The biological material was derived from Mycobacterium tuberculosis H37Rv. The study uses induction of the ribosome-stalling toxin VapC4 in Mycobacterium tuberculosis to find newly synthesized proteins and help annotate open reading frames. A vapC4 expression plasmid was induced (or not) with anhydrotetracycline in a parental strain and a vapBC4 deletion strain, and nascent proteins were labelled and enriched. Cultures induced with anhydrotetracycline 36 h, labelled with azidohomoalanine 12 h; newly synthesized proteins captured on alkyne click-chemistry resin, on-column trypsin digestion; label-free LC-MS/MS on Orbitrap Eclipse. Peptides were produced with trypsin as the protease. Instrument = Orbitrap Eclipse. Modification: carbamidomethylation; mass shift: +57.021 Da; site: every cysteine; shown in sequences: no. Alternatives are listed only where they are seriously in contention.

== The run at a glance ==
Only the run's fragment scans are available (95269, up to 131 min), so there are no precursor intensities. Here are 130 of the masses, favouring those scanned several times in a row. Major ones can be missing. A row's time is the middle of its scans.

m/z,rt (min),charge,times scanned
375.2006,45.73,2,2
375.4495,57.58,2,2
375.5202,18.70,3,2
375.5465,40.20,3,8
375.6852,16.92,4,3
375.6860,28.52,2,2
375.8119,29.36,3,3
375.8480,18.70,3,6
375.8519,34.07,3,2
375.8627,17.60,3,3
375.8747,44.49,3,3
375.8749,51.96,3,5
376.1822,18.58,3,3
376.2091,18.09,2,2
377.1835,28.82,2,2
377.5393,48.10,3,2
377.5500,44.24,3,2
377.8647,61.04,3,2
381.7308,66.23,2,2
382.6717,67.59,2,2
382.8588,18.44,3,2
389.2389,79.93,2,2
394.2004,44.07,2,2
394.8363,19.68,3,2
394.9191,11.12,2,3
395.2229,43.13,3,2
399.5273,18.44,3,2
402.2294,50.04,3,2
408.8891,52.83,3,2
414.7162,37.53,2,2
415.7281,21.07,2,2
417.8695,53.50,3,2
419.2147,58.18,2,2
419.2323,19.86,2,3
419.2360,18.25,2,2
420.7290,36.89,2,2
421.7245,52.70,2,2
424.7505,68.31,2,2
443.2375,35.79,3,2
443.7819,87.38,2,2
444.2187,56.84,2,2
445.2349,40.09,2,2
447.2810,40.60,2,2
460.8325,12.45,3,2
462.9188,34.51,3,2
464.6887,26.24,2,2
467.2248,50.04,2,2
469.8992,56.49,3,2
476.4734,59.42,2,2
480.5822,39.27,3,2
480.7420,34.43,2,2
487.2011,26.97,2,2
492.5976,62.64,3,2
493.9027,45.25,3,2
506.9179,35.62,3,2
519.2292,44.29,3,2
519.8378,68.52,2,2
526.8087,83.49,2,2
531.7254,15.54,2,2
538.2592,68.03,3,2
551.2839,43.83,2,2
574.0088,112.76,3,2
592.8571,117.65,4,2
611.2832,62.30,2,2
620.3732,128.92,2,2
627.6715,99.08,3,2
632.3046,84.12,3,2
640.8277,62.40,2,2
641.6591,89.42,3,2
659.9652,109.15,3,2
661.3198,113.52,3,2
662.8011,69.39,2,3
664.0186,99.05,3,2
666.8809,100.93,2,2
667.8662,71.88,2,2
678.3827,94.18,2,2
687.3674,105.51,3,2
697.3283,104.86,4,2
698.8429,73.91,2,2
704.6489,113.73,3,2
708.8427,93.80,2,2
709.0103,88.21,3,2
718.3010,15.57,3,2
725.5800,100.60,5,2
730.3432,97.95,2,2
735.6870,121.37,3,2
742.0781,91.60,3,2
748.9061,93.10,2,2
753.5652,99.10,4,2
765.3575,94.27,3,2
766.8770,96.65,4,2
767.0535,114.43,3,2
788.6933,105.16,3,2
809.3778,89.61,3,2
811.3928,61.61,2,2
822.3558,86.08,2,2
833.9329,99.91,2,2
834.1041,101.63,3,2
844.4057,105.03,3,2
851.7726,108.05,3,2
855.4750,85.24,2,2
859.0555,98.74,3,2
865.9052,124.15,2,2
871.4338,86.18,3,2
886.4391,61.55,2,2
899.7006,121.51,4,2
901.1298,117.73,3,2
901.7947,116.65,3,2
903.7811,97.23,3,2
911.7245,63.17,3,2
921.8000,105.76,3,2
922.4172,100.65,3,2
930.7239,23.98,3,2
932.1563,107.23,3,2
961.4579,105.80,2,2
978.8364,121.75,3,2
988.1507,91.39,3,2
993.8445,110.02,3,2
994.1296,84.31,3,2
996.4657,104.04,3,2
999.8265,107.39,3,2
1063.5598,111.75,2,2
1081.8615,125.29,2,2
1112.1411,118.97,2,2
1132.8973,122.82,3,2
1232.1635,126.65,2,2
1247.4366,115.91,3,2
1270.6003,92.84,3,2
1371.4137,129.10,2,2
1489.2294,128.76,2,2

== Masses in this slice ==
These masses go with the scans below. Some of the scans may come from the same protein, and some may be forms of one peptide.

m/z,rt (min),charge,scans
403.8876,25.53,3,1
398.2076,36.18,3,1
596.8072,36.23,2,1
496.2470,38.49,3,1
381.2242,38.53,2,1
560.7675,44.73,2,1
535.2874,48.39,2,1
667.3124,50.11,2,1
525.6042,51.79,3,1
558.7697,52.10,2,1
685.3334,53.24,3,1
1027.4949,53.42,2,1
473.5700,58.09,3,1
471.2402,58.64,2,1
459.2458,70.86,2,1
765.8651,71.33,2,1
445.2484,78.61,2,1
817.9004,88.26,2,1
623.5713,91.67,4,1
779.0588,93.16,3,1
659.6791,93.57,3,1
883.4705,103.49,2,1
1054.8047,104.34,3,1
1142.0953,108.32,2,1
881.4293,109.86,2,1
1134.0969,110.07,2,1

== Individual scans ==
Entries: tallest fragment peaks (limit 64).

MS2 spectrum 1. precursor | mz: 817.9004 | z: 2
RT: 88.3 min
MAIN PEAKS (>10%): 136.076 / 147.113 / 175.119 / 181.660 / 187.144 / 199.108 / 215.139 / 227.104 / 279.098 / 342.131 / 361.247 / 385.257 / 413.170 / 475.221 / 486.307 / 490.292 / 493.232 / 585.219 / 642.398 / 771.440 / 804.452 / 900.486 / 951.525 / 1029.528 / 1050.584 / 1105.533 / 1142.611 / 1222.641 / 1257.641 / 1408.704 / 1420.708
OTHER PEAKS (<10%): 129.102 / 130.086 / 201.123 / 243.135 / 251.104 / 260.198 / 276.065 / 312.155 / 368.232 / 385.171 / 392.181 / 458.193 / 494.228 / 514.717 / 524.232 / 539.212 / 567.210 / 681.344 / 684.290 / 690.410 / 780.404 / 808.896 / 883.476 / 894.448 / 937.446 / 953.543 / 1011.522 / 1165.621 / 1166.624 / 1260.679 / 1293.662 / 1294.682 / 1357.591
Labelled peaks:
* 129.10 = y1-H2O+
* 130.09 = y1-NH3+
* 147.11 = y1+
* 199.11 = a2+
* 227.10 = b2+
* 260.20 = y2+
* 342.13 = b3+
* 361.25 = y3+
* 413.17 = b4+
* 490.29 = y4+
* 567.21 = b6-H2O+
* 585.22 = b6+
* 684.29 = b7+
* 690.41 = y6+
* 804.45 = y7+
* 808.90 = p-H2O++
* 951.53 = y8+
* 1050.58 = y9+
* 1165.62 = y10+
* 1166.62 = y10+ isotope
* 1222.64 = y11+
* 1293.66 = y12+
* 1357.59 = b13-H2O+
* 1408.70 = y13+
Ranking:
1. PEDAGDVFNTVETIK, 99%

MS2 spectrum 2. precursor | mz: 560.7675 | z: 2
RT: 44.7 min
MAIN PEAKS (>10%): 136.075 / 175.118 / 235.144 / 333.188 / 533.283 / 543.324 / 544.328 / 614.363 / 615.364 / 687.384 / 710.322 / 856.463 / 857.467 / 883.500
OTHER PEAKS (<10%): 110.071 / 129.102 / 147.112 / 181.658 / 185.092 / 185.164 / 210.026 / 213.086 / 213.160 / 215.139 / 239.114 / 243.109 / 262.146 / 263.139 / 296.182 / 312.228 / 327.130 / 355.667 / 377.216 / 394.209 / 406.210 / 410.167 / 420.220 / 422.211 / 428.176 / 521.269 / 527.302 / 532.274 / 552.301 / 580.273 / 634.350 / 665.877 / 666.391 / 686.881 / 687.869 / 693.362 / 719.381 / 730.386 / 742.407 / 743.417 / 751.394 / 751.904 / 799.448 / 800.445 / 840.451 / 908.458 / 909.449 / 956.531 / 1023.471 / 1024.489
Labelled peaks:
* 129.10 = y1-H2O+
* 147.11 = y1+
* 185.09 = a2+
* 213.09 = b2+
* 327.13 = b3+
* 410.17 = b4-H2O+
* 428.18 = b4+
* 580.27 = y4+
* 693.36 = y5+
* 908.46 = y7+
* 1023.47 = y8+
Ranking:
1. PDNTIQW[Trp->Kynurenin]DK, 40%

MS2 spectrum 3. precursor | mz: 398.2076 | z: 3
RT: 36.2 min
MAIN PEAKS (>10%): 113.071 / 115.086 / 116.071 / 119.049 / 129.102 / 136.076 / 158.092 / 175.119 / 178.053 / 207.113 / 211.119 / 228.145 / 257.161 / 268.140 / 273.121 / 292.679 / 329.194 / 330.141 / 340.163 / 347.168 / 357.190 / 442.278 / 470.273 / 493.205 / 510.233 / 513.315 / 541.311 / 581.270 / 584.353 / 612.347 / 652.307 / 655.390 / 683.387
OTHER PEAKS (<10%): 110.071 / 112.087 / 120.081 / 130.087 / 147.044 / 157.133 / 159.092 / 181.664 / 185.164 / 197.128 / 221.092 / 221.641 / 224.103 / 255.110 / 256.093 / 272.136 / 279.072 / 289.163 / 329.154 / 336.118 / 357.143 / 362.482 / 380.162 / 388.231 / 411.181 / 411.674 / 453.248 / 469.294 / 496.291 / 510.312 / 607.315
Labelled peaks:
* 112.09 = imm(R-NH3)
* 136.08 = imm(Y)
* 158.09 = y1-NH3+
* 175.12 = y1+
* 211.12 = b2-NH3+
* 221.09 = internal YG
* 228.15 = b2+
* 272.14 = y2-H2O+
* 273.12 = y2-NH3+
* 329.15 = y3-H2O+
* 329.19 = a3+
* 330.14 = y3-NH3+
* 336.12 = internal YGD
* 340.16 = b3-NH3+
* 347.17 = y3+
* 357.19 = b3+
* 442.28 = a4+
* 453.25 = b4-NH3+
* 470.27 = b4+
* 493.21 = y4-NH3+
* 510.23 = y4+
* 513.32 = a5+
* 541.31 = b5+
* 581.27 = y5+
* 584.35 = a6+
* 612.35 = b6+
* 652.31 = y6+
* 655.39 = a7+
* 683.39 = b7+
Ranking:
1. ARELAAAYGDR, 99%

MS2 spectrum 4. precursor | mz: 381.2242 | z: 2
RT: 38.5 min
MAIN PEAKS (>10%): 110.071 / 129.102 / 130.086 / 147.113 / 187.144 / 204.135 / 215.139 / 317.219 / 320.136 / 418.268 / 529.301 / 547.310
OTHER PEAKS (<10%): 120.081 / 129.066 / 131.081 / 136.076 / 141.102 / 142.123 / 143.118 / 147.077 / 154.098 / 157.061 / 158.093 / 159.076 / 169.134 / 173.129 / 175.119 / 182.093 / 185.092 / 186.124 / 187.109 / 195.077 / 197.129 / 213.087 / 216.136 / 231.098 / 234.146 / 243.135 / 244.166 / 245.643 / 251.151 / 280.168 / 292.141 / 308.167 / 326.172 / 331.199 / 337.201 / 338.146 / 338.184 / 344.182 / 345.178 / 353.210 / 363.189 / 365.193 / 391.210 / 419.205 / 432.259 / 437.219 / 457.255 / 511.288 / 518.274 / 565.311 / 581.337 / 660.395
Labelled peaks:
* 129.10 = y1-H2O+
* 130.09 = y1-NH3+
* 147.11 = y1+
* 186.12 = y2-H2O+
* 187.11 = y2-NH3+
* 187.14 = a2+
* 197.13 = b2-H2O+
* 204.14 = y2+
* 213.09 = internal ET-H2O
* 215.14 = b2+
* 231.10 = internal ET
* 243.14 = internal LE
* 317.22 = y3+
* 326.17 = b3-H2O+
* 344.18 = b3+
* 418.27 = y4+
* 529.30 = y5-H2O+
* 547.31 = y5+
* 660.40 = y6+
Ranking:
1. TLETLGK, 99%

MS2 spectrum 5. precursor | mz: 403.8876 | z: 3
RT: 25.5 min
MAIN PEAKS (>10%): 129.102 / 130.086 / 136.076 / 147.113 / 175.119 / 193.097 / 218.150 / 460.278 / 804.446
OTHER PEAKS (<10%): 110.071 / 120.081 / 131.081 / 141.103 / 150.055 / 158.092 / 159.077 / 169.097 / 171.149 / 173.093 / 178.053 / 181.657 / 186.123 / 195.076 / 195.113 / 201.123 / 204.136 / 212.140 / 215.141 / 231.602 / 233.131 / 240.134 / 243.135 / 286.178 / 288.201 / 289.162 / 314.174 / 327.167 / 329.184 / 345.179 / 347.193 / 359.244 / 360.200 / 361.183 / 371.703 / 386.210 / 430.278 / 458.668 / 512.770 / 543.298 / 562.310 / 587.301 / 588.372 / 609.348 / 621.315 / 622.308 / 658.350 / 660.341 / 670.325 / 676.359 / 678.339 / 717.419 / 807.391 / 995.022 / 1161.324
Labelled peaks:
* 129.10 = y1-H2O+
* 130.09 = y1-NH3+
* 136.08 = imm(Y)
* 147.11 = y1+
* 169.10 = b2-NH3+
* 186.12 = b2+
* 201.12 = y2-NH3+
* 218.15 = y2+
* 286.18 = y5-NH3++
* 314.17 = internal LEA
* 327.17 = internal SEK-H2O
* 329.18 = y3-H2O+
* 345.18 = internal SEK
* 347.19 = y3+
* 460.28 = y4+
* 512.77 = y9++
* 588.37 = y5+
* 717.42 = y6+
* 804.45 = y7+
Ranking:
1. GKGYSEKLEAK, 99%

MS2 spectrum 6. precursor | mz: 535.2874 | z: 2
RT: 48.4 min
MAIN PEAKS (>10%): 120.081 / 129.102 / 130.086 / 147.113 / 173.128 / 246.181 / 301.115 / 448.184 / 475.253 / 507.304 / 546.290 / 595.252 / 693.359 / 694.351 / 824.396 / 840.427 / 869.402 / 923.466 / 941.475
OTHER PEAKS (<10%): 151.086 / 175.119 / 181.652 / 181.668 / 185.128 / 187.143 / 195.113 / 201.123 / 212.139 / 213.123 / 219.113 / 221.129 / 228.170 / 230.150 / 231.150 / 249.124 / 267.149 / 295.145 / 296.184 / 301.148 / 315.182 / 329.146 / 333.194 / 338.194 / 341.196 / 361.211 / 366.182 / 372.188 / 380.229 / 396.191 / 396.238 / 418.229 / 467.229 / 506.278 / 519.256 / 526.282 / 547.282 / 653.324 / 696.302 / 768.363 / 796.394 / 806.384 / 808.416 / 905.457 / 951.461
Labelled peaks:
* 120.08 = imm(F)
* 129.10 = y1-H2O+
* 130.09 = y1-NH3+
* 147.11 = y1+
* 212.14 = b2-H2O+
* 213.12 = b2-NH3+
* 219.11 = internal FA
* 221.13 = internal TF-CO
* 228.17 = y2-H2O+
* 230.15 = b2+
* 246.18 = y2+
* 249.12 = internal TF
* 267.15 = internal FF-CO
* 295.15 = internal FF
* 301.12 = internal AGGD
* 329.15 = internal GGDV
* 361.21 = y3+
* 366.18 = internal FFA
* 396.19 = internal TFF
* 418.23 = y4+
* 467.23 = internal TFFA
* 475.25 = y5+
* 506.28 = b4-H2O+
* 526.28 = p-H2O++
* 546.29 = y6+
* 693.36 = y7+
* 806.38 = b8-H2O+
* 824.40 = b8+
* 840.43 = y8+
* 905.46 = b9-H2O+
* 923.47 = b9+
* 941.48 = y9+
Ranking:
1. KTFFAGGDVK, 99%

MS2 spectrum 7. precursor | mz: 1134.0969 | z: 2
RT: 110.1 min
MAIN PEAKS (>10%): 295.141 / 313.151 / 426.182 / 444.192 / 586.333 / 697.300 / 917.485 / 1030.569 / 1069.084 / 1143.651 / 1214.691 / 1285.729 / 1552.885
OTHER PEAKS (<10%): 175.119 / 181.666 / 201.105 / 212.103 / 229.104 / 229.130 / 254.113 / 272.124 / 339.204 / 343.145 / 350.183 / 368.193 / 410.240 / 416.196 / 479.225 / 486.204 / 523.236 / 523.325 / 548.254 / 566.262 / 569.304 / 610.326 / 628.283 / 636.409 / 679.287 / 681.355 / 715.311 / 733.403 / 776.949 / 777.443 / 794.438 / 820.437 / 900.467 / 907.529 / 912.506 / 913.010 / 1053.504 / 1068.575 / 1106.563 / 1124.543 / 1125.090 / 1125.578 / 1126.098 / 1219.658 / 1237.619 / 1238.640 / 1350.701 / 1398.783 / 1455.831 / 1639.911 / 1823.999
Labelled peaks:
* 175.12 = y1+
* 201.11 = a2+
* 212.10 = internal PGG
* 229.10 = b2+
* 254.11 = internal PSS-H2O
* 272.12 = internal PSS
* 313.15 = internal PGGT
* 339.20 = internal PGLA
* 343.15 = b4+
* 410.24 = internal PGLAA
* 416.20 = a5+
* 426.18 = b5-H2O+
* 444.19 = b5+
* 523.24 = b6-H2O+
* 523.33 = internal PGLAAI
* 569.30 = y5-NH3+
* 586.33 = y5+
* 628.28 = b7+
* 697.30 = b8-H2O+
* 715.31 = b8+
* 733.40 = y6+
* 776.95 = y15++
* 820.44 = y7+
* 900.47 = y8-NH3+
* 912.51 = y18++
* 913.01 = y18++ isotope
* 917.49 = y8+
* 1030.57 = y9+
* 1053.50 = b12+
* 1068.58 = y22++
* 1069.08 = y22++ isotope
* 1124.54 = b13+
* 1125.09 = p-H2O++
* 1125.58 = p-NH3++
* 1143.65 = y10+
* 1214.69 = y11+
* 1237.62 = b14+
* 1285.73 = y12+
* 1350.70 = b15+
* 1455.83 = y14+
* 1552.89 = y15+
* 1639.91 = y16+
* 1824.00 = y18+
Ranking:
1. MPGGTPSSPGLAAILPSFPSNLR, 99%

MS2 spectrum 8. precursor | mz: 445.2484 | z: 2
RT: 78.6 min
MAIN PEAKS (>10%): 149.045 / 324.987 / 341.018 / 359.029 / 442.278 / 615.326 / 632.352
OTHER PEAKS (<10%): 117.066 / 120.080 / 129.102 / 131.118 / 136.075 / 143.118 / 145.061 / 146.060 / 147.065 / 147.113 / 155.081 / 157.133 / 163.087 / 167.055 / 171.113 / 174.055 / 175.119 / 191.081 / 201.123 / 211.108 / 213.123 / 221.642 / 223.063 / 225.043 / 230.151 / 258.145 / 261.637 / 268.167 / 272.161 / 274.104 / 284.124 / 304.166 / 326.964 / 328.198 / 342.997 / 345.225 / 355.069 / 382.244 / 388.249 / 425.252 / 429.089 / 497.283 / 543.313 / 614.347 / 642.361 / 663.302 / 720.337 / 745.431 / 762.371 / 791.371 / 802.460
Labelled peaks:
* 117.07 = a2+
* 145.06 = b2+
* 175.12 = y1+
* 221.64 = y4++
* 230.15 = a3+
* 258.15 = b3+
* 268.17 = internal PGL
* 328.20 = y3-NH3+
* 345.23 = y3+
* 425.25 = y4-NH3+
* 442.28 = y4+
* 615.33 = y5-NH3+
* 632.35 = y5+
* 745.43 = y6+
* 802.46 = y7+
Ranking:
1. SGLW[Trp->Kynurenin]PGLR, 90%

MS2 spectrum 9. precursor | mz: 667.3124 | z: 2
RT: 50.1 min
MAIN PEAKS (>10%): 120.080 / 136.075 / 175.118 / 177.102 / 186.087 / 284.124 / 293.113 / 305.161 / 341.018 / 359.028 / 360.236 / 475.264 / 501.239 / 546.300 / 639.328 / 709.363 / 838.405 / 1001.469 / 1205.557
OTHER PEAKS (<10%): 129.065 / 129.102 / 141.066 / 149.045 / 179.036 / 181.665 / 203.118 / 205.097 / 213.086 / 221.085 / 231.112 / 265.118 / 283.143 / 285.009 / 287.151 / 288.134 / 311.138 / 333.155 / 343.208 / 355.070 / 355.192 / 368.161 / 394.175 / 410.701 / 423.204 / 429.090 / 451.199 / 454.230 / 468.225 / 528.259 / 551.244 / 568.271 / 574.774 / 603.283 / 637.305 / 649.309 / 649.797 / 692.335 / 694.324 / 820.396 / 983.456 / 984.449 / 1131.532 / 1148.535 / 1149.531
Labelled peaks:
* 120.08 = imm(F)
* 129.07 = b2+
* 136.08 = imm(Y)
* 175.12 = y1+
* 177.10 = internal GF-CO
* 186.09 = b3+
* 205.10 = internal GF
* 265.12 = internal YE-CO
* 283.14 = internal FY-CO
* 293.11 = internal YE
* 305.16 = a4+
* 311.14 = internal FY
* 333.16 = b4+
* 343.21 = y3-NH3+
* 360.24 = y3+
* 368.16 = internal GFY
* 410.70 = y7-H2O++
* 475.26 = y4+
* 501.24 = y8++
* 546.30 = y5+
* 574.77 = y9++
* 603.28 = y10++
* 692.34 = y6-NH3+
* 709.36 = y6+
* 820.40 = y7-H2O+
* 838.41 = y7+
* 983.46 = y8-H2O+
* 984.45 = y8-NH3+
* 1001.47 = y8+
* 1148.54 = y9+
* 1149.53 = y9+ isotope
* 1205.56 = y10+
Ranking:
1. GAGFYEYADGKR, 99%

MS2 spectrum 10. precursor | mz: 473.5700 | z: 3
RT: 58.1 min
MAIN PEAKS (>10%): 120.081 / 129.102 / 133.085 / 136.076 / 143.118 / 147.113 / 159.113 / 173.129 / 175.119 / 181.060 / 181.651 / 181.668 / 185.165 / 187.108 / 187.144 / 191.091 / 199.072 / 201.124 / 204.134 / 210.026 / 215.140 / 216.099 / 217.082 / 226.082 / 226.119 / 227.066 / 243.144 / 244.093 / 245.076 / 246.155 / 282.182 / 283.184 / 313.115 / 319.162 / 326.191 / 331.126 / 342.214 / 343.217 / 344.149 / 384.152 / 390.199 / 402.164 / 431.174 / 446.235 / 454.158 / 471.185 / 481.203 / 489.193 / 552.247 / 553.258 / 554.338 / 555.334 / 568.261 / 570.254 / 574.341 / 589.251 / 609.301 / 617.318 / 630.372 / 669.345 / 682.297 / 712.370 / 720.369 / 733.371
Labelled peaks:
* 120.08 = imm(F)
* 129.10 = y1-H2O+
* 136.08 = imm(Y)
* 147.11 = y1+
* 187.11 = y2-NH3+
* 204.13 = y2+
* 244.09 = internal ADG
* 282.18 = b3-NH3+
* 319.16 = y3+
* 390.20 = y4+
* 552.25 = y10-NH3++
* 553.26 = y5+
* 574.34 = b6+
* 589.25 = y11++
* 682.30 = y6+
* 720.37 = b7-NH3+
Ranking:
1. LKGAGFYEYADGK, 99%

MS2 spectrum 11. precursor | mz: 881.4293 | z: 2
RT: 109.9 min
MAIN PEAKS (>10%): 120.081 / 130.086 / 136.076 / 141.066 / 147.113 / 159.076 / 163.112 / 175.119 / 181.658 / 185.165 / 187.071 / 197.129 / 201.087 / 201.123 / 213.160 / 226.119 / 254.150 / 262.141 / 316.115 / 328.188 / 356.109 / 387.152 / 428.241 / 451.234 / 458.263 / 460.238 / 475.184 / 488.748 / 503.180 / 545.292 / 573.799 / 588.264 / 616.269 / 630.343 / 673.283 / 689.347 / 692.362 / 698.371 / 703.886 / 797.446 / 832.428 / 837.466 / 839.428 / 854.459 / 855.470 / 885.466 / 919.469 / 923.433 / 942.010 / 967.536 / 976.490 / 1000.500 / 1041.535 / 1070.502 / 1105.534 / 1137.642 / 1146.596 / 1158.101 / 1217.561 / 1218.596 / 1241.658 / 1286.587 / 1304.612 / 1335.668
Labelled peaks:
* 120.08 = imm(F)
* 130.09 = y1-NH3+
* 147.11 = y1+
* 262.14 = y2+
* 356.11 = b3+
* 458.26 = y4+
* 475.18 = a4+
* 488.75 = y8++
* 503.18 = b4+
* 545.29 = y5+
* 573.80 = y10++
* 588.26 = a5+
* 616.27 = b5+
* 630.34 = y11++
* 673.28 = b6+
* 692.36 = y6+
* 703.89 = y12++
* 839.43 = y7+
* 923.43 = b8+
* 976.49 = y8+
* 1070.50 = b9+
* 1146.60 = y10+
* 1217.56 = b10+
* 1241.66 = y11-H2O+
* 1286.59 = b11-H2O+
* 1304.61 = b11+
Ranking:
1. [Gln->pyro-Glu]-QEDFIGIHFFSPVDK, 99%
Likely also present: LVDIGEAVGIVAAQSIGEPGTQLTM[Oxidation]R [z=3] - y1+ 175.12, b2+ 213.16, b3+ 328.19, b7+ 698.37, b8+ 797.45, b9+ 854.46, y8+ 919.47, y10+ 1105.53

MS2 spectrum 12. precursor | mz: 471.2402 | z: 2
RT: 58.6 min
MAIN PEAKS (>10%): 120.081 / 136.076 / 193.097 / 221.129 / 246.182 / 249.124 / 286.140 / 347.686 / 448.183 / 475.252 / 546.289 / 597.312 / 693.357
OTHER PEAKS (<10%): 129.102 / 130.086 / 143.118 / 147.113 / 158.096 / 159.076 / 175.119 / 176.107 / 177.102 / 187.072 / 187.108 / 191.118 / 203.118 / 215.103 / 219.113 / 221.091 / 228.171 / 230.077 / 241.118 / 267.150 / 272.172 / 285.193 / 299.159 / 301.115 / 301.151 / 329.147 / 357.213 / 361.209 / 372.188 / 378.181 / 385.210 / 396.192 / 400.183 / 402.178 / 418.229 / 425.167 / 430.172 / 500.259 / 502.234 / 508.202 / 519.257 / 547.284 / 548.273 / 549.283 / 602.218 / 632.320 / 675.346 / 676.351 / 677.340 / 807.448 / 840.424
Relative to scan 6, the neutral mass is about 128.09 Da lighter. The peaks in common include scan 6's y1+, y2+, y3+, y4+, y5+, y6+, y7+ and y8+.
Labelled peaks:
* 120.08 = imm(F)
* 129.10 = y1-H2O+
* 130.09 = y1-NH3+
* 147.11 = y1+
* 187.11 = internal DV-CO
* 191.12 = internal FA-CO
* 215.10 = internal DV
* 219.11 = internal FA
* 221.13 = a2+
* 228.17 = y2-H2O+
* 230.08 = internal GGD
* 246.18 = y2+
* 249.12 = b2+
* 301.12 = internal AGGD
* 329.15 = internal GGDV
* 361.21 = y3+
* 378.18 = b3-H2O+
* 396.19 = b3+
* 418.23 = y4+
* 475.25 = y5+
* 546.29 = y6+
* 675.35 = y7-H2O+
* 693.36 = y7+
* 840.42 = y8+
Ranking:
1. TFFAGGDVK, 99%

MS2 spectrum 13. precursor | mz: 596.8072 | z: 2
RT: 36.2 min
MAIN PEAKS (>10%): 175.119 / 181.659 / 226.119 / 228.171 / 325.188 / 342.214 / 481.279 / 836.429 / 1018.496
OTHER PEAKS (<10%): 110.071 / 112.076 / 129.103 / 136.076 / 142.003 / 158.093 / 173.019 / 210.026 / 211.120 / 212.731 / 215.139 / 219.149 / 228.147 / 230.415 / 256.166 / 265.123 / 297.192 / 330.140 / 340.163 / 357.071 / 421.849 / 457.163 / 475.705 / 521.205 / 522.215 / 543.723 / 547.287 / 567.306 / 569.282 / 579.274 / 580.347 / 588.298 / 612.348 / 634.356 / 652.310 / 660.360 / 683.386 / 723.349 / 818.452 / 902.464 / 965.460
The same neutral mass as scan 3, in a different charge state and at about the same time. Shared peaks include that scan's b2+, b6+, b7+, y1+ and y6+.
Labelled peaks:
* 136.08 = imm(Y)
* 158.09 = y1-NH3+
* 175.12 = y1+
* 211.12 = b2-NH3+
* 228.15 = b2+
* 256.17 = internal LAA
* 330.14 = y3-NH3+
* 340.16 = b3-NH3+
* 588.30 = p-NH3++
* 612.35 = b6+
* 652.31 = y6+
* 683.39 = b7+
* 723.35 = y7+
* 836.43 = y8+
* 965.46 = y9+
* 1018.50 = b10+
Ranking:
1. ARELAAAYGDR, 99%

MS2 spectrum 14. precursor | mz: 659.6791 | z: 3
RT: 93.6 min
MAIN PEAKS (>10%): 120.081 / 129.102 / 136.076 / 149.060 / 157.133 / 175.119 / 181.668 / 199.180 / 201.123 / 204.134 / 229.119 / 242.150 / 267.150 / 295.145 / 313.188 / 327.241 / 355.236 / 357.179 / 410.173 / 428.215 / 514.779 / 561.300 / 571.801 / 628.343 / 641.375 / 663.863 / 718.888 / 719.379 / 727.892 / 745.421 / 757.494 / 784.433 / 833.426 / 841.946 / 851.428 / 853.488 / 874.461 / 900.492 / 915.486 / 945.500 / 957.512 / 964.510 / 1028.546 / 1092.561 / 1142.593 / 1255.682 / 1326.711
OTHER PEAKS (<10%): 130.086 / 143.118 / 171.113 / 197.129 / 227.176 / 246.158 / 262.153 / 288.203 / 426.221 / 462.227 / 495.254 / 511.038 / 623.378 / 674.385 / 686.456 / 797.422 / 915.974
Labelled peaks:
* 120.08 = imm(F)
* 129.10 = y1-H2O+
* 130.09 = y1-NH3+
* 143.12 = internal GI-CO
* 171.11 = internal GI
* 201.12 = internal DL-CO
* 204.13 = y2+
* 229.12 = internal DL
* 242.15 = internal LQ
* 267.15 = a2+
* 295.15 = b2+
* 313.19 = internal LQA
* 357.18 = internal DLQ
* 410.17 = b3+
* 428.22 = internal DLQA
* 514.78 = y11++
* 571.80 = y12++
* 628.34 = y13++
* 663.86 = y14++
* 718.89 = y15-H2O++
* 719.38 = y15-NH3++
* 727.89 = y15++
* 784.43 = y16++
* 833.43 = y17-NH3++
* 841.95 = y17++
* 900.49 = y9+
* 915.49 = y18++
* 957.51 = y10+
* 1028.55 = y11+
* 1142.59 = y12+
* 1255.68 = y13+
* 1326.71 = y14+
Ranking:
1. FFDLQAINAGGSRPEGIGK, 99%

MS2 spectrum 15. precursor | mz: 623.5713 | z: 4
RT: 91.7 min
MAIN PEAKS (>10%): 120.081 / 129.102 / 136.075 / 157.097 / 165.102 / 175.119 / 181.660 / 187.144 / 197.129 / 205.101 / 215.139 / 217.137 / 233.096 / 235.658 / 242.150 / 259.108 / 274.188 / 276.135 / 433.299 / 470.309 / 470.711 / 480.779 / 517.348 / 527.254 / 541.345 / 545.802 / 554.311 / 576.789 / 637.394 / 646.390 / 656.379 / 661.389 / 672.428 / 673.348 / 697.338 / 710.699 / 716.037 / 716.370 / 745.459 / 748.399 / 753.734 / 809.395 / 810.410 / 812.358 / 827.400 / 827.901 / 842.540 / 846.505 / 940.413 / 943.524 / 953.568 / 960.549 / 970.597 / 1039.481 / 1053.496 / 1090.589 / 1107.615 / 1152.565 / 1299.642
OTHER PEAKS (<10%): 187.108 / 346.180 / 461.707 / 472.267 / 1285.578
Labelled peaks:
* 120.08 = imm(F)
* 175.12 = y1+
* 187.14 = internal TI-CO
* 197.13 = internal TI-H2O
* 205.10 = a2+
* 215.14 = internal TI
* 233.10 = b2+
* 242.15 = internal IQ
* 346.18 = b3+
* 472.27 = y8-NH3++
* 480.78 = y8++
* 517.35 = y4+
* 545.80 = y9-NH3++
* 554.31 = y9++
* 646.39 = y5+
* 673.35 = y18+++
* 716.04 = y19+++
* 716.37 = y19+++ isotope
* 745.46 = y6+
* 753.73 = y20+++
* 846.51 = y7+
* 943.52 = y8-NH3+
* 960.55 = y8+
* 1090.59 = y9-NH3+
* 1107.62 = y9+
* 1285.58 = b12+
Ranking:
1. TMIQARPEDAGDVFNTVETIKR, 99%

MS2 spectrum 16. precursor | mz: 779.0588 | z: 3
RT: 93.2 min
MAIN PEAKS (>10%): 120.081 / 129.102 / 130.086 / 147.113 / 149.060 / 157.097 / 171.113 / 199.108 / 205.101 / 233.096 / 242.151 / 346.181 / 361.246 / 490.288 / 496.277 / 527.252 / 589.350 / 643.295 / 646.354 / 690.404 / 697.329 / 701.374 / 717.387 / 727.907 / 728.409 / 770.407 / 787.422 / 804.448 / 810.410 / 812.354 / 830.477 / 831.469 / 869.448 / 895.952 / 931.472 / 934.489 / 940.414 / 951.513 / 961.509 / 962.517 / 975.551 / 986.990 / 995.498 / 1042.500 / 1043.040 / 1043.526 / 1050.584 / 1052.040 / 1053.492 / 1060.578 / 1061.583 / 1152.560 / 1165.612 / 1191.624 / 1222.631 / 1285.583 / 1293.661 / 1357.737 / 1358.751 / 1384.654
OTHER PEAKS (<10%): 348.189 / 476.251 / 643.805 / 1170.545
Against scan 15, the neutral mass is about 156.10 Da lighter. Recurring here: scan 15's b2+, b3+ and b12+. Moved by the same mass: scan 15's y4+ to 361.25 (y3+ here), y5+ to 490.29 (y4+ here), y6+ to 589.35 (y5+ here), y7+ to 690.40 (y6+ here), y8+ to 804.45 (y7+ here).
Labelled peaks:
* 120.08 = imm(F)
* 129.10 = y1-H2O+
* 130.09 = y1-NH3+
* 147.11 = y1+
* 205.10 = a2+
* 233.10 = b2+
* 242.15 = internal IQ
* 346.18 = b3+
* 361.25 = y3+
* 490.29 = y4+
* 589.35 = y5+
* 643.30 = b12++
* 690.40 = y6+
* 701.37 = b6+
* 787.42 = y7-NH3+
* 804.45 = y7+
* 895.95 = y16++
* 931.47 = y17++
* 934.49 = y8-NH3+
* 951.51 = y8+
* 986.99 = y18-NH3++
* 995.50 = y18++
* 1042.50 = b9+
* 1043.04 = y19-H2O++
* 1043.53 = y19-NH3++
* 1050.58 = y9+
* 1052.04 = y19++
* 1165.61 = y10+
* 1222.63 = y11+
* 1285.58 = b12+
* 1293.66 = y12+
* 1384.65 = b13+
Ranking:
1. TMIQARPEDAGDVFNTVETIK, 99%
Likely also present: TPPTVVMLAGLQGSGK [z=2] - b2+ 199.11, y4+ 348.19, b5+ 496.28, y7+ 646.35, y8+ 717.39, y9+ 830.48, y10+ 961.51, y11+ 1060.58

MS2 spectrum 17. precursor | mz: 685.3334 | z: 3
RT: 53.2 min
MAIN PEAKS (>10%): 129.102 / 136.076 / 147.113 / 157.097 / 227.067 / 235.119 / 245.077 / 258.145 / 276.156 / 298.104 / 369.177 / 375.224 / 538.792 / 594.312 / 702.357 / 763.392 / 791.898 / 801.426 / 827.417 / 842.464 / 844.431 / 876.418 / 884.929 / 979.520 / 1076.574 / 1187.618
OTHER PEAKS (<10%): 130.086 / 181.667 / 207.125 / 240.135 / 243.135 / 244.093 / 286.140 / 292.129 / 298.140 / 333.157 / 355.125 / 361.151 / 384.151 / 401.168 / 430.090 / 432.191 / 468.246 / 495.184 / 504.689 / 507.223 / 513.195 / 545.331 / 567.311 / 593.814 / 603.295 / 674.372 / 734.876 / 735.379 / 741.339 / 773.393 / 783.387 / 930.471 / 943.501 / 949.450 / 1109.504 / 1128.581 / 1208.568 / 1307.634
Labelled peaks:
* 129.10 = a2+
* 130.09 = y1-NH3+
* 136.08 = imm(Y)
* 147.11 = y1+
* 157.10 = b2+
* 207.13 = internal PH-CO
* 227.07 = internal ED-H2O
* 235.12 = internal PH
* 244.09 = internal DAG
* 245.08 = internal ED
* 258.15 = a3+
* 276.16 = y2+
* 286.14 = b3+
* 292.13 = internal YQ
* 298.14 = internal PAE
* 369.18 = internal PAEA
* 375.22 = y3+
* 401.17 = b4+
* 468.25 = internal PAEAV
* 538.79 = y10++
* 545.33 = y5+
* 567.31 = internal PAEAVV
* 593.81 = y11-H2O++
* 594.31 = y11-NH3++
* 674.37 = y6+
* 734.88 = y13++
* 735.38 = y13++ isotope
* 763.39 = y14++
* 783.39 = y15-NH3++
* 791.90 = y15++
* 827.42 = y16++
* 842.46 = y8+
* 876.42 = y17-NH3++
* 884.93 = y17++
* 949.45 = y18++
* 979.52 = y9+
* 1076.57 = y10+
Ranking:
1. GVEDAGGTYQPHPAEAVVEK, 99%
Likely also present: LEANVAANGLQDR [z=2] - b2+ 243.14, y6+ 702.36, y7+ 773.39, y8+ 844.43, y9+ 943.50, y11+ 1128.58

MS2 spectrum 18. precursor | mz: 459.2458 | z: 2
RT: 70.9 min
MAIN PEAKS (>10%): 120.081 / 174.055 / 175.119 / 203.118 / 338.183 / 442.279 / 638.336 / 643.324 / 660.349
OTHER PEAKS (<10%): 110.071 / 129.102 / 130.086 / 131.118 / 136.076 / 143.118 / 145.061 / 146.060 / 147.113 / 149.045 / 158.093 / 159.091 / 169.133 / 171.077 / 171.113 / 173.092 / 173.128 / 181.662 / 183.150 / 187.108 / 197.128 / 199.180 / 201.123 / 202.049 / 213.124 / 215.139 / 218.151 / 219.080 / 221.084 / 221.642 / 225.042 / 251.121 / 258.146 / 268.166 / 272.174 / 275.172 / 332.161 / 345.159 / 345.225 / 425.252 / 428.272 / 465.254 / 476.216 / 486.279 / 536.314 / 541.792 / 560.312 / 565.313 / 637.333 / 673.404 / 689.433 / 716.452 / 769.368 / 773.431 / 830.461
Against scan 8, this peptide measures about 27.99 Da heavier. The peaks in common include scan 8's b2+, b3+, y1+, y3+, y4+ and y4++. Shifted by that mass: that scan's y5+ to 660.35, y6+ to 773.43, y7+ to 830.46.
Labelled peaks:
* 143.12 = internal GL-CO
* 145.06 = b2+
* 158.09 = y1-NH3+
* 159.09 = imm(W)
* 171.11 = internal GL
* 175.12 = y1+
* 221.64 = y4++
* 258.15 = b3+
* 268.17 = internal PGL
* 332.16 = internal LW[Dioxidation]
* 345.23 = y3+
* 425.25 = y4-NH3+
* 442.28 = y4+
* 476.22 = b4+
* 643.32 = y5-NH3+
* 660.35 = y5+
* 773.43 = y6+
* 830.46 = y7+
Ranking:
1. SGLW[Dioxidation]PGLR, 90%

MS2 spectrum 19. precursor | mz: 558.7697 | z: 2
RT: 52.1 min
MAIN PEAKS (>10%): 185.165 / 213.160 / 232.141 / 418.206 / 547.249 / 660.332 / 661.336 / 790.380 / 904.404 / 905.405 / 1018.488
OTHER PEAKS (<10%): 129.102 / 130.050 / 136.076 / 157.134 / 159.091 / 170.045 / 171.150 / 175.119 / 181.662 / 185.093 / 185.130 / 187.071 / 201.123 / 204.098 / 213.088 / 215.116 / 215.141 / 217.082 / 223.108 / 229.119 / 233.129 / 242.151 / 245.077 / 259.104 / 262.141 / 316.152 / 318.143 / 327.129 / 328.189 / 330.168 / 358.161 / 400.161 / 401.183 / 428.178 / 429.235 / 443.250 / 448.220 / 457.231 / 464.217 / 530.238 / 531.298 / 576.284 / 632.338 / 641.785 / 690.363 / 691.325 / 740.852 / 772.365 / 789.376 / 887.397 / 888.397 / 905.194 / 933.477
Labelled peaks:
* 129.10 = y1-H2O+
* 159.09 = imm(W)
* 185.09 = a2+
* 213.09 = b2+
* 262.14 = y2+
* 327.13 = b3+
* 428.18 = b4+
* 448.22 = y3+
* 576.28 = y4+
Ranking:
1. PDNTIQWDK, 90%
Likely also present: VLDELEGEGR [z=2] - y1+ 175.12, b2+ 213.16, y2+ 232.14, b3+ 328.19, y4+ 418.21, b4+ 457.23, y5+ 547.25, y6+ 660.33, y7+ 789.38, y8+ 904.40

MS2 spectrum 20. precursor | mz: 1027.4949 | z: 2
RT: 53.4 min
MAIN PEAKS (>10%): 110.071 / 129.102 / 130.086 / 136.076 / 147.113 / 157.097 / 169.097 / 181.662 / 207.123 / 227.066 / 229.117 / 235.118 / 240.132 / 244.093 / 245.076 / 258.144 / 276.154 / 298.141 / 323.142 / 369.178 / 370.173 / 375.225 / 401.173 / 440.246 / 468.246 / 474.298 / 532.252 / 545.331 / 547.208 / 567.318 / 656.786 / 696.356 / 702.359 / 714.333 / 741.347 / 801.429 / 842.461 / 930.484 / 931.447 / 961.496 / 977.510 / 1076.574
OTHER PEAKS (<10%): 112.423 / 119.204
Same neutral mass as scan 17, at another charge and at about the same time. Recurring here: scan 17's b2+, y1+, y2+, y3+, y5+, y8+ and y10+.
Labelled peaks:
* 110.07 = imm(H)
* 129.10 = a2+
* 130.09 = y1-NH3+
* 136.08 = imm(Y)
* 147.11 = y1+
* 157.10 = b2+
* 169.10 = internal PA
* 207.12 = internal PH-CO
* 227.07 = internal ED-H2O
* 229.12 = internal VE
* 235.12 = internal PH
* 244.09 = internal DAG
* 245.08 = internal ED
* 258.14 = a3+
* 276.15 = y2+
* 298.14 = internal PAE
* 369.18 = internal PAEA
* 375.23 = y3+
* 468.25 = internal PAEAV
* 474.30 = y4+
* 532.25 = internal PHPAE
* 545.33 = y5+
* 567.32 = internal PAEAVV
* 842.46 = y8+
* 1076.57 = y10+
Ranking:
1. GVEDAGGTYQPHPAEAVVEK, 90%

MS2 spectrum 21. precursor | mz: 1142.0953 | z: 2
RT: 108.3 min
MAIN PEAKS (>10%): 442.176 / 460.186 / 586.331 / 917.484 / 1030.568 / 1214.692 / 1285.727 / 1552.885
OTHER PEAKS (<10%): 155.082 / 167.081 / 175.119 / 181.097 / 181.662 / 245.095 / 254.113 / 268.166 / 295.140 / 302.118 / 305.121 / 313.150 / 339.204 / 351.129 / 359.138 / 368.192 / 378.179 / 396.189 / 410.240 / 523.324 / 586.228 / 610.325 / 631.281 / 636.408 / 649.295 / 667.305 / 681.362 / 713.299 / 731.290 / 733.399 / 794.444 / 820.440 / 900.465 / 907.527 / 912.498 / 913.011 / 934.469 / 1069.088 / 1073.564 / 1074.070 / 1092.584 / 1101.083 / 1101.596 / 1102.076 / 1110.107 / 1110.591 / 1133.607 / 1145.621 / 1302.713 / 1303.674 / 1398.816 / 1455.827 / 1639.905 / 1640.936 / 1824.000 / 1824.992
Compared with scan 7, this peptide measures about 16.00 Da heavier. The peaks in common include scan 7's y9+, y11+, y12+, y14+, y15+, y16+, y18+ and y18++. Moved by the same mass: that scan's b2+ to 245.10, b4+ to 359.14, b5+ to 460.19.
Labelled peaks:
* 155.08 = internal PG
* 175.12 = y1+
* 181.10 = b2-CH4SO+
* 245.10 = b2+
* 268.17 = internal PGL
* 295.14 = b4-CH4SO+
* 302.12 = b3+
* 313.15 = internal PGGT
* 339.20 = internal PGLA
* 359.14 = b4+
* 396.19 = b5-CH4SO+
* 410.24 = internal PGLAA
* 442.18 = b5-H2O+
* 460.19 = b5+
* 523.32 = internal PGLAAI
* 586.33 = y5+
* 667.31 = b8-CH4SO+
* 713.30 = b8-H2O+
* 733.40 = y6+
* 900.47 = y8-NH3+
* 912.50 = y18++
* 917.48 = y8+
* 934.47 = b11-CH4SO+
* 1030.57 = y9+
* 1214.69 = y11+
* 1285.73 = y12+
* 1302.71 = b15-CH4SO+
* 1398.82 = y13+
* 1455.83 = y14+
* 1552.89 = y15+
* 1639.91 = y16+
* 1824.00 = y18+
* 1824.99 = y18+ isotope
Ranking:
1. M[Oxidation]PGGTPSSPGLAAILPSFPSNLR, 99%

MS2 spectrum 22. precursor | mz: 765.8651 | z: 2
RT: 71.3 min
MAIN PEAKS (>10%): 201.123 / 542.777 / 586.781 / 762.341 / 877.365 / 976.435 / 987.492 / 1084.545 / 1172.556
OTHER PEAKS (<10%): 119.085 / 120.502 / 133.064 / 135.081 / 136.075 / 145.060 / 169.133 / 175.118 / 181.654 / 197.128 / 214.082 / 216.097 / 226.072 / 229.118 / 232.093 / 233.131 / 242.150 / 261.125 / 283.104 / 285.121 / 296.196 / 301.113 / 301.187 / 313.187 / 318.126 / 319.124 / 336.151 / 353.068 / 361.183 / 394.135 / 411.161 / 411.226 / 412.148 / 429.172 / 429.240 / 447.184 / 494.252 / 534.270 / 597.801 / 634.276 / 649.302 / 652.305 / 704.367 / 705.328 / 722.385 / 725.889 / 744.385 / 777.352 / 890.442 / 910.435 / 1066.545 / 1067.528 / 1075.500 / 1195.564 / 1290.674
Labelled peaks:
* 145.06 = b2+
* 175.12 = y1+
* 201.12 = internal ID-CO
* 214.08 = b3-H2O+
* 216.10 = internal SQ
* 229.12 = internal ID
* 232.09 = b3+
* 242.15 = internal LQ
* 301.11 = b4-H2O+
* 319.12 = b4+
* 429.17 = b5-H2O+
* 447.18 = b5+
* 494.25 = y8++
* 534.27 = y4+
* 542.78 = y9++
* 597.80 = y10-H2O++
* 649.30 = y5+
* 777.35 = y6+
* 890.44 = y7+
* 987.49 = y8+
* 1066.55 = y9-H2O+
* 1067.53 = y9-NH3+
* 1084.55 = y9+
* 1195.56 = y10-NH3+
Ranking:
1. SGSSQPPLQDMIDR, 99%

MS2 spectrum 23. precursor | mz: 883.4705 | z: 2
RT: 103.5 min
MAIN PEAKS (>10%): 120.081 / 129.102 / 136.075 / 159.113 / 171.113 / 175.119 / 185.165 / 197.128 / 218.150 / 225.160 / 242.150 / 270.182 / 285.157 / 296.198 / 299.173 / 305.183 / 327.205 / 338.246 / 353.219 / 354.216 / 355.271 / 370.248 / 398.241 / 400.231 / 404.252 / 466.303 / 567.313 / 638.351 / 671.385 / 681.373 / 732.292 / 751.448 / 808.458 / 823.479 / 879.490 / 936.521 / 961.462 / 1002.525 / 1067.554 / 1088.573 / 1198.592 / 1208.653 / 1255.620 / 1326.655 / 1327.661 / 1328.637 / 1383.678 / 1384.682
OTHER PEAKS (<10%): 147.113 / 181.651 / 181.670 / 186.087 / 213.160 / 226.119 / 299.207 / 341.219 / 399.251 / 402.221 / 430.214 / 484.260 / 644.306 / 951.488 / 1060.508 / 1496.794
Labelled peaks:
* 129.10 = y1-H2O+
* 136.08 = imm(Y)
* 147.11 = y1+
* 171.11 = b2+
* 185.17 = internal VL-CO
* 186.09 = internal GAG
* 213.16 = internal VL
* 218.15 = y2+
* 242.15 = internal LGA
* 270.18 = b3+
* 299.17 = internal LGAG
* 305.18 = y3+
* 327.21 = internal GVLG
* 341.22 = internal VLGA
* 404.25 = y4+
* 567.31 = y5+
* 638.35 = y6+
* 681.37 = b8-H2O+
* 808.46 = y8+
* 879.49 = y9+
* 936.52 = y10+
* 1067.55 = y11+
* 1198.59 = y12+
* 1255.62 = y13+
* 1326.66 = y14+
* 1327.66 = y14+ isotope
* 1383.68 = y15+
* 1384.68 = y15+ isotope
Ranking:
1. IGVLGAGMMGAGIAYVSAK, 99%

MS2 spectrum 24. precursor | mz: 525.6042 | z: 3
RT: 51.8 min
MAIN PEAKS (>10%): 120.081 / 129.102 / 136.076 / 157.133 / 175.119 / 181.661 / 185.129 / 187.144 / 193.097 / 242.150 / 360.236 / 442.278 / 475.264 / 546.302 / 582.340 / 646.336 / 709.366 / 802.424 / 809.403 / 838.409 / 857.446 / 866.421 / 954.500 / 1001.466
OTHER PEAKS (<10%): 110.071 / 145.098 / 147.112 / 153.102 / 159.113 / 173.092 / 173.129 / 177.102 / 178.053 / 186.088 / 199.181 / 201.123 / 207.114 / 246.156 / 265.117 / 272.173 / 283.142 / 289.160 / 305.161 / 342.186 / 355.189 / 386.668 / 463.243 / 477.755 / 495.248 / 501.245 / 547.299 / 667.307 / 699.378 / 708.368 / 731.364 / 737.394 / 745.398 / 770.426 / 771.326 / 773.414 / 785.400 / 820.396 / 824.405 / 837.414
Relative to scan 10, the neutral mass is about 156.10 Da heavier. Moved by the same mass: scan 10's y2+ to 360.24 (y3+ here), y3+ to 475.26 (y4+ here), y4+ to 546.30 (y5+ here), y5+ to 709.37 (y6+ here), y6+ to 838.41 (y7+ here).
Labelled peaks:
* 120.08 = imm(F)
* 136.08 = imm(Y)
* 175.12 = y1+
* 186.09 = internal GAG
* 355.19 = y6++
* 360.24 = y3+
* 475.26 = y4+
* 501.25 = y8++
* 546.30 = y5+
* 667.31 = y12++
* 709.37 = y6+
* 731.36 = y13++
* 737.39 = b7+
* 820.40 = y7-H2O+
* 838.41 = y7+
* 1001.47 = y8+
Ranking:
1. LKGAGFYEYADGKR, 99%
Likely also present: AIGYGM[Oxidation]PGIR [z=2] - b2+ 185.13, b3+ 242.15, y4+ 442.28, y6+ 646.34, y7+ 809.40, y8+ 866.42

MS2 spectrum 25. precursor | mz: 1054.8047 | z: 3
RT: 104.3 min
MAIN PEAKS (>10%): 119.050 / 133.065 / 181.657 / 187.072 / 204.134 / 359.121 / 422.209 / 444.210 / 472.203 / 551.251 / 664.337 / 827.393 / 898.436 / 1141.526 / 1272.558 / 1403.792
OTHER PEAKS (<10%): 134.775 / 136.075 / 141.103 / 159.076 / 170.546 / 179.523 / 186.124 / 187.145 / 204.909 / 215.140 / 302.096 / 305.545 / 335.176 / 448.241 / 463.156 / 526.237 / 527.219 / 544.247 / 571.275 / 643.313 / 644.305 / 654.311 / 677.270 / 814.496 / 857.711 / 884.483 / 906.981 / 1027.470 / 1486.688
Labelled peaks:
* 136.08 = imm(Y)
* 159.08 = a2+
* 186.12 = y2-H2O+
* 187.07 = b2+
* 187.15 = internal TL-CO
* 204.13 = y2+
* 215.14 = internal TL
* 302.10 = b3+
* 335.18 = y3+
* 359.12 = b4+
* 422.21 = y4+
* 444.21 = a5+
* 472.20 = b5+
* 551.25 = y5+
* 571.28 = b6+
* 654.31 = b7-H2O+
* 664.34 = y6+
* 827.39 = y7+
* 898.44 = y8+
* 1027.47 = y9+
* 1141.53 = y10+
* 1272.56 = y11+
Ranking:
1. DADGIVTLTMDDPSGSTNVMNEAYIESMGK via the M+1 peak, 98%

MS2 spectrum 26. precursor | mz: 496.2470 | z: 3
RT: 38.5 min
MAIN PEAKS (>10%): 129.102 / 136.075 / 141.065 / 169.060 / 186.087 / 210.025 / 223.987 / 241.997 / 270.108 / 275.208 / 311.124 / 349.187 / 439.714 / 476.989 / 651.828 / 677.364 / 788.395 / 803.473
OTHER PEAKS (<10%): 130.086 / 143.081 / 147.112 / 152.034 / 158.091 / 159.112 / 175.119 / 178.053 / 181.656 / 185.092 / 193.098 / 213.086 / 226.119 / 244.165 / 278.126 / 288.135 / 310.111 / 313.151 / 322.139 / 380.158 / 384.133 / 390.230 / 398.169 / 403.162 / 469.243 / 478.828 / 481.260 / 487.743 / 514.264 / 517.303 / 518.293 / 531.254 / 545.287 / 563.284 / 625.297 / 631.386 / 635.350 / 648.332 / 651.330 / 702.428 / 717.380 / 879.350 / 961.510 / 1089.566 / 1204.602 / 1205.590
Labelled peaks:
* 129.10 = y1-H2O+
* 130.09 = y1-NH3+
* 147.11 = y1+
* 158.09 = a2+
* 169.06 = b2-NH3+
* 186.09 = b2+
* 270.11 = internal PDG
* 275.21 = y2+
* 380.16 = b4-H2O+
* 390.23 = y3+
* 398.17 = b4+
* 403.16 = internal PW[Trp->Kynurenin]D
* 481.26 = y8++
* 531.25 = internal PW[Trp->Kynurenin]DK
* 545.29 = y10++
* 563.28 = y4-NH3+
* 651.33 = y12++
* 651.83 = y12++ isotope
* 677.36 = y5+
* 788.40 = y6-NH3+
* 961.51 = y8+
* 1089.57 = y10+
* 1204.60 = y11+
Ranking:
1. ANPDGAGVQPW[Trp->Kynurenin]DKK, 90%

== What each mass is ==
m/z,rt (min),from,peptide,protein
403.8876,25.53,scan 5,GKGYSEKLEAK,fadB
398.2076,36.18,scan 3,ARELAAAYGDR,fadB
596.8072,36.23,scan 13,ARELAAAYGDR,fadB
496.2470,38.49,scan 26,ANPDGAGVQPW[Trp->Kynurenin]DKK,fadB
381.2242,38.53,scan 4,TLETLGK,fadB
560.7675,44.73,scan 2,PDNTIQW[Trp->Kynurenin]DK (only a guess),"fadB, if the peptide is right"
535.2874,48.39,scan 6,KTFFAGGDVK,fadB
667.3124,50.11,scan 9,GAGFYEYADGKR,fadB
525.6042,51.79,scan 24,LKGAGFYEYADGKR,fadB
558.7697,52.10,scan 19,PDNTIQWDK,fadB
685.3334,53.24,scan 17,GVEDAGGTYQPHPAEAVVEK,fadB
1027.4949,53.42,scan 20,GVEDAGGTYQPHPAEAVVEK,fadB
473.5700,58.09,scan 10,LKGAGFYEYADGK,fadB
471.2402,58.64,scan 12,TFFAGGDVK,fadB
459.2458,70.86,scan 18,SGLW[Dioxidation]PGLR,fadB
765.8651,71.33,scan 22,SGSSQPPLQDMIDR,fadB
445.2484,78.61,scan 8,SGLW[Trp->Kynurenin]PGLR,fadB
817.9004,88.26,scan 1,PEDAGDVFNTVETIK,fadB
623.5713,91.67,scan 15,TMIQARPEDAGDVFNTVETIKR,fadB
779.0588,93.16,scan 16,TMIQARPEDAGDVFNTVETIK,fadB
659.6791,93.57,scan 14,FFDLQAINAGGSRPEGIGK,fadB
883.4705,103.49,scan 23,IGVLGAGMMGAGIAYVSAK,fadB
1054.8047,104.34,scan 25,DADGIVTLTMDDPSGSTNVMNEAYIESMGK via the M+1 peak,fadB
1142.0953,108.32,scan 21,M[Oxidation]PGGTPSSPGLAAILPSFPSNLR,fadB
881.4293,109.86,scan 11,[Gln->pyro-Glu]-QEDFIGIHFFSPVDK,fadB
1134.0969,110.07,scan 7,MPGGTPSSPGLAAILPSFPSNLR,fadB

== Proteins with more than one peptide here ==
- Scans 1, 3, 4, 5, 6, 7, 8, 9, 10, 11, 12, 13, 14, 15, 16, 17, 18, 19, 20, 21, 22, 23, 24, 25 and 26: 21 peptides of Probable fatty oxidation protein FadB (fadB, O53872). These scans cover residues 2-40, 62-93, 97-103, 211-224, 228-250, 304-322, 328-346, 364-374, 455-469, 570-589, 599-620, 625-638 and 701-711 of its 720 residues. Scan 2 may belong here too.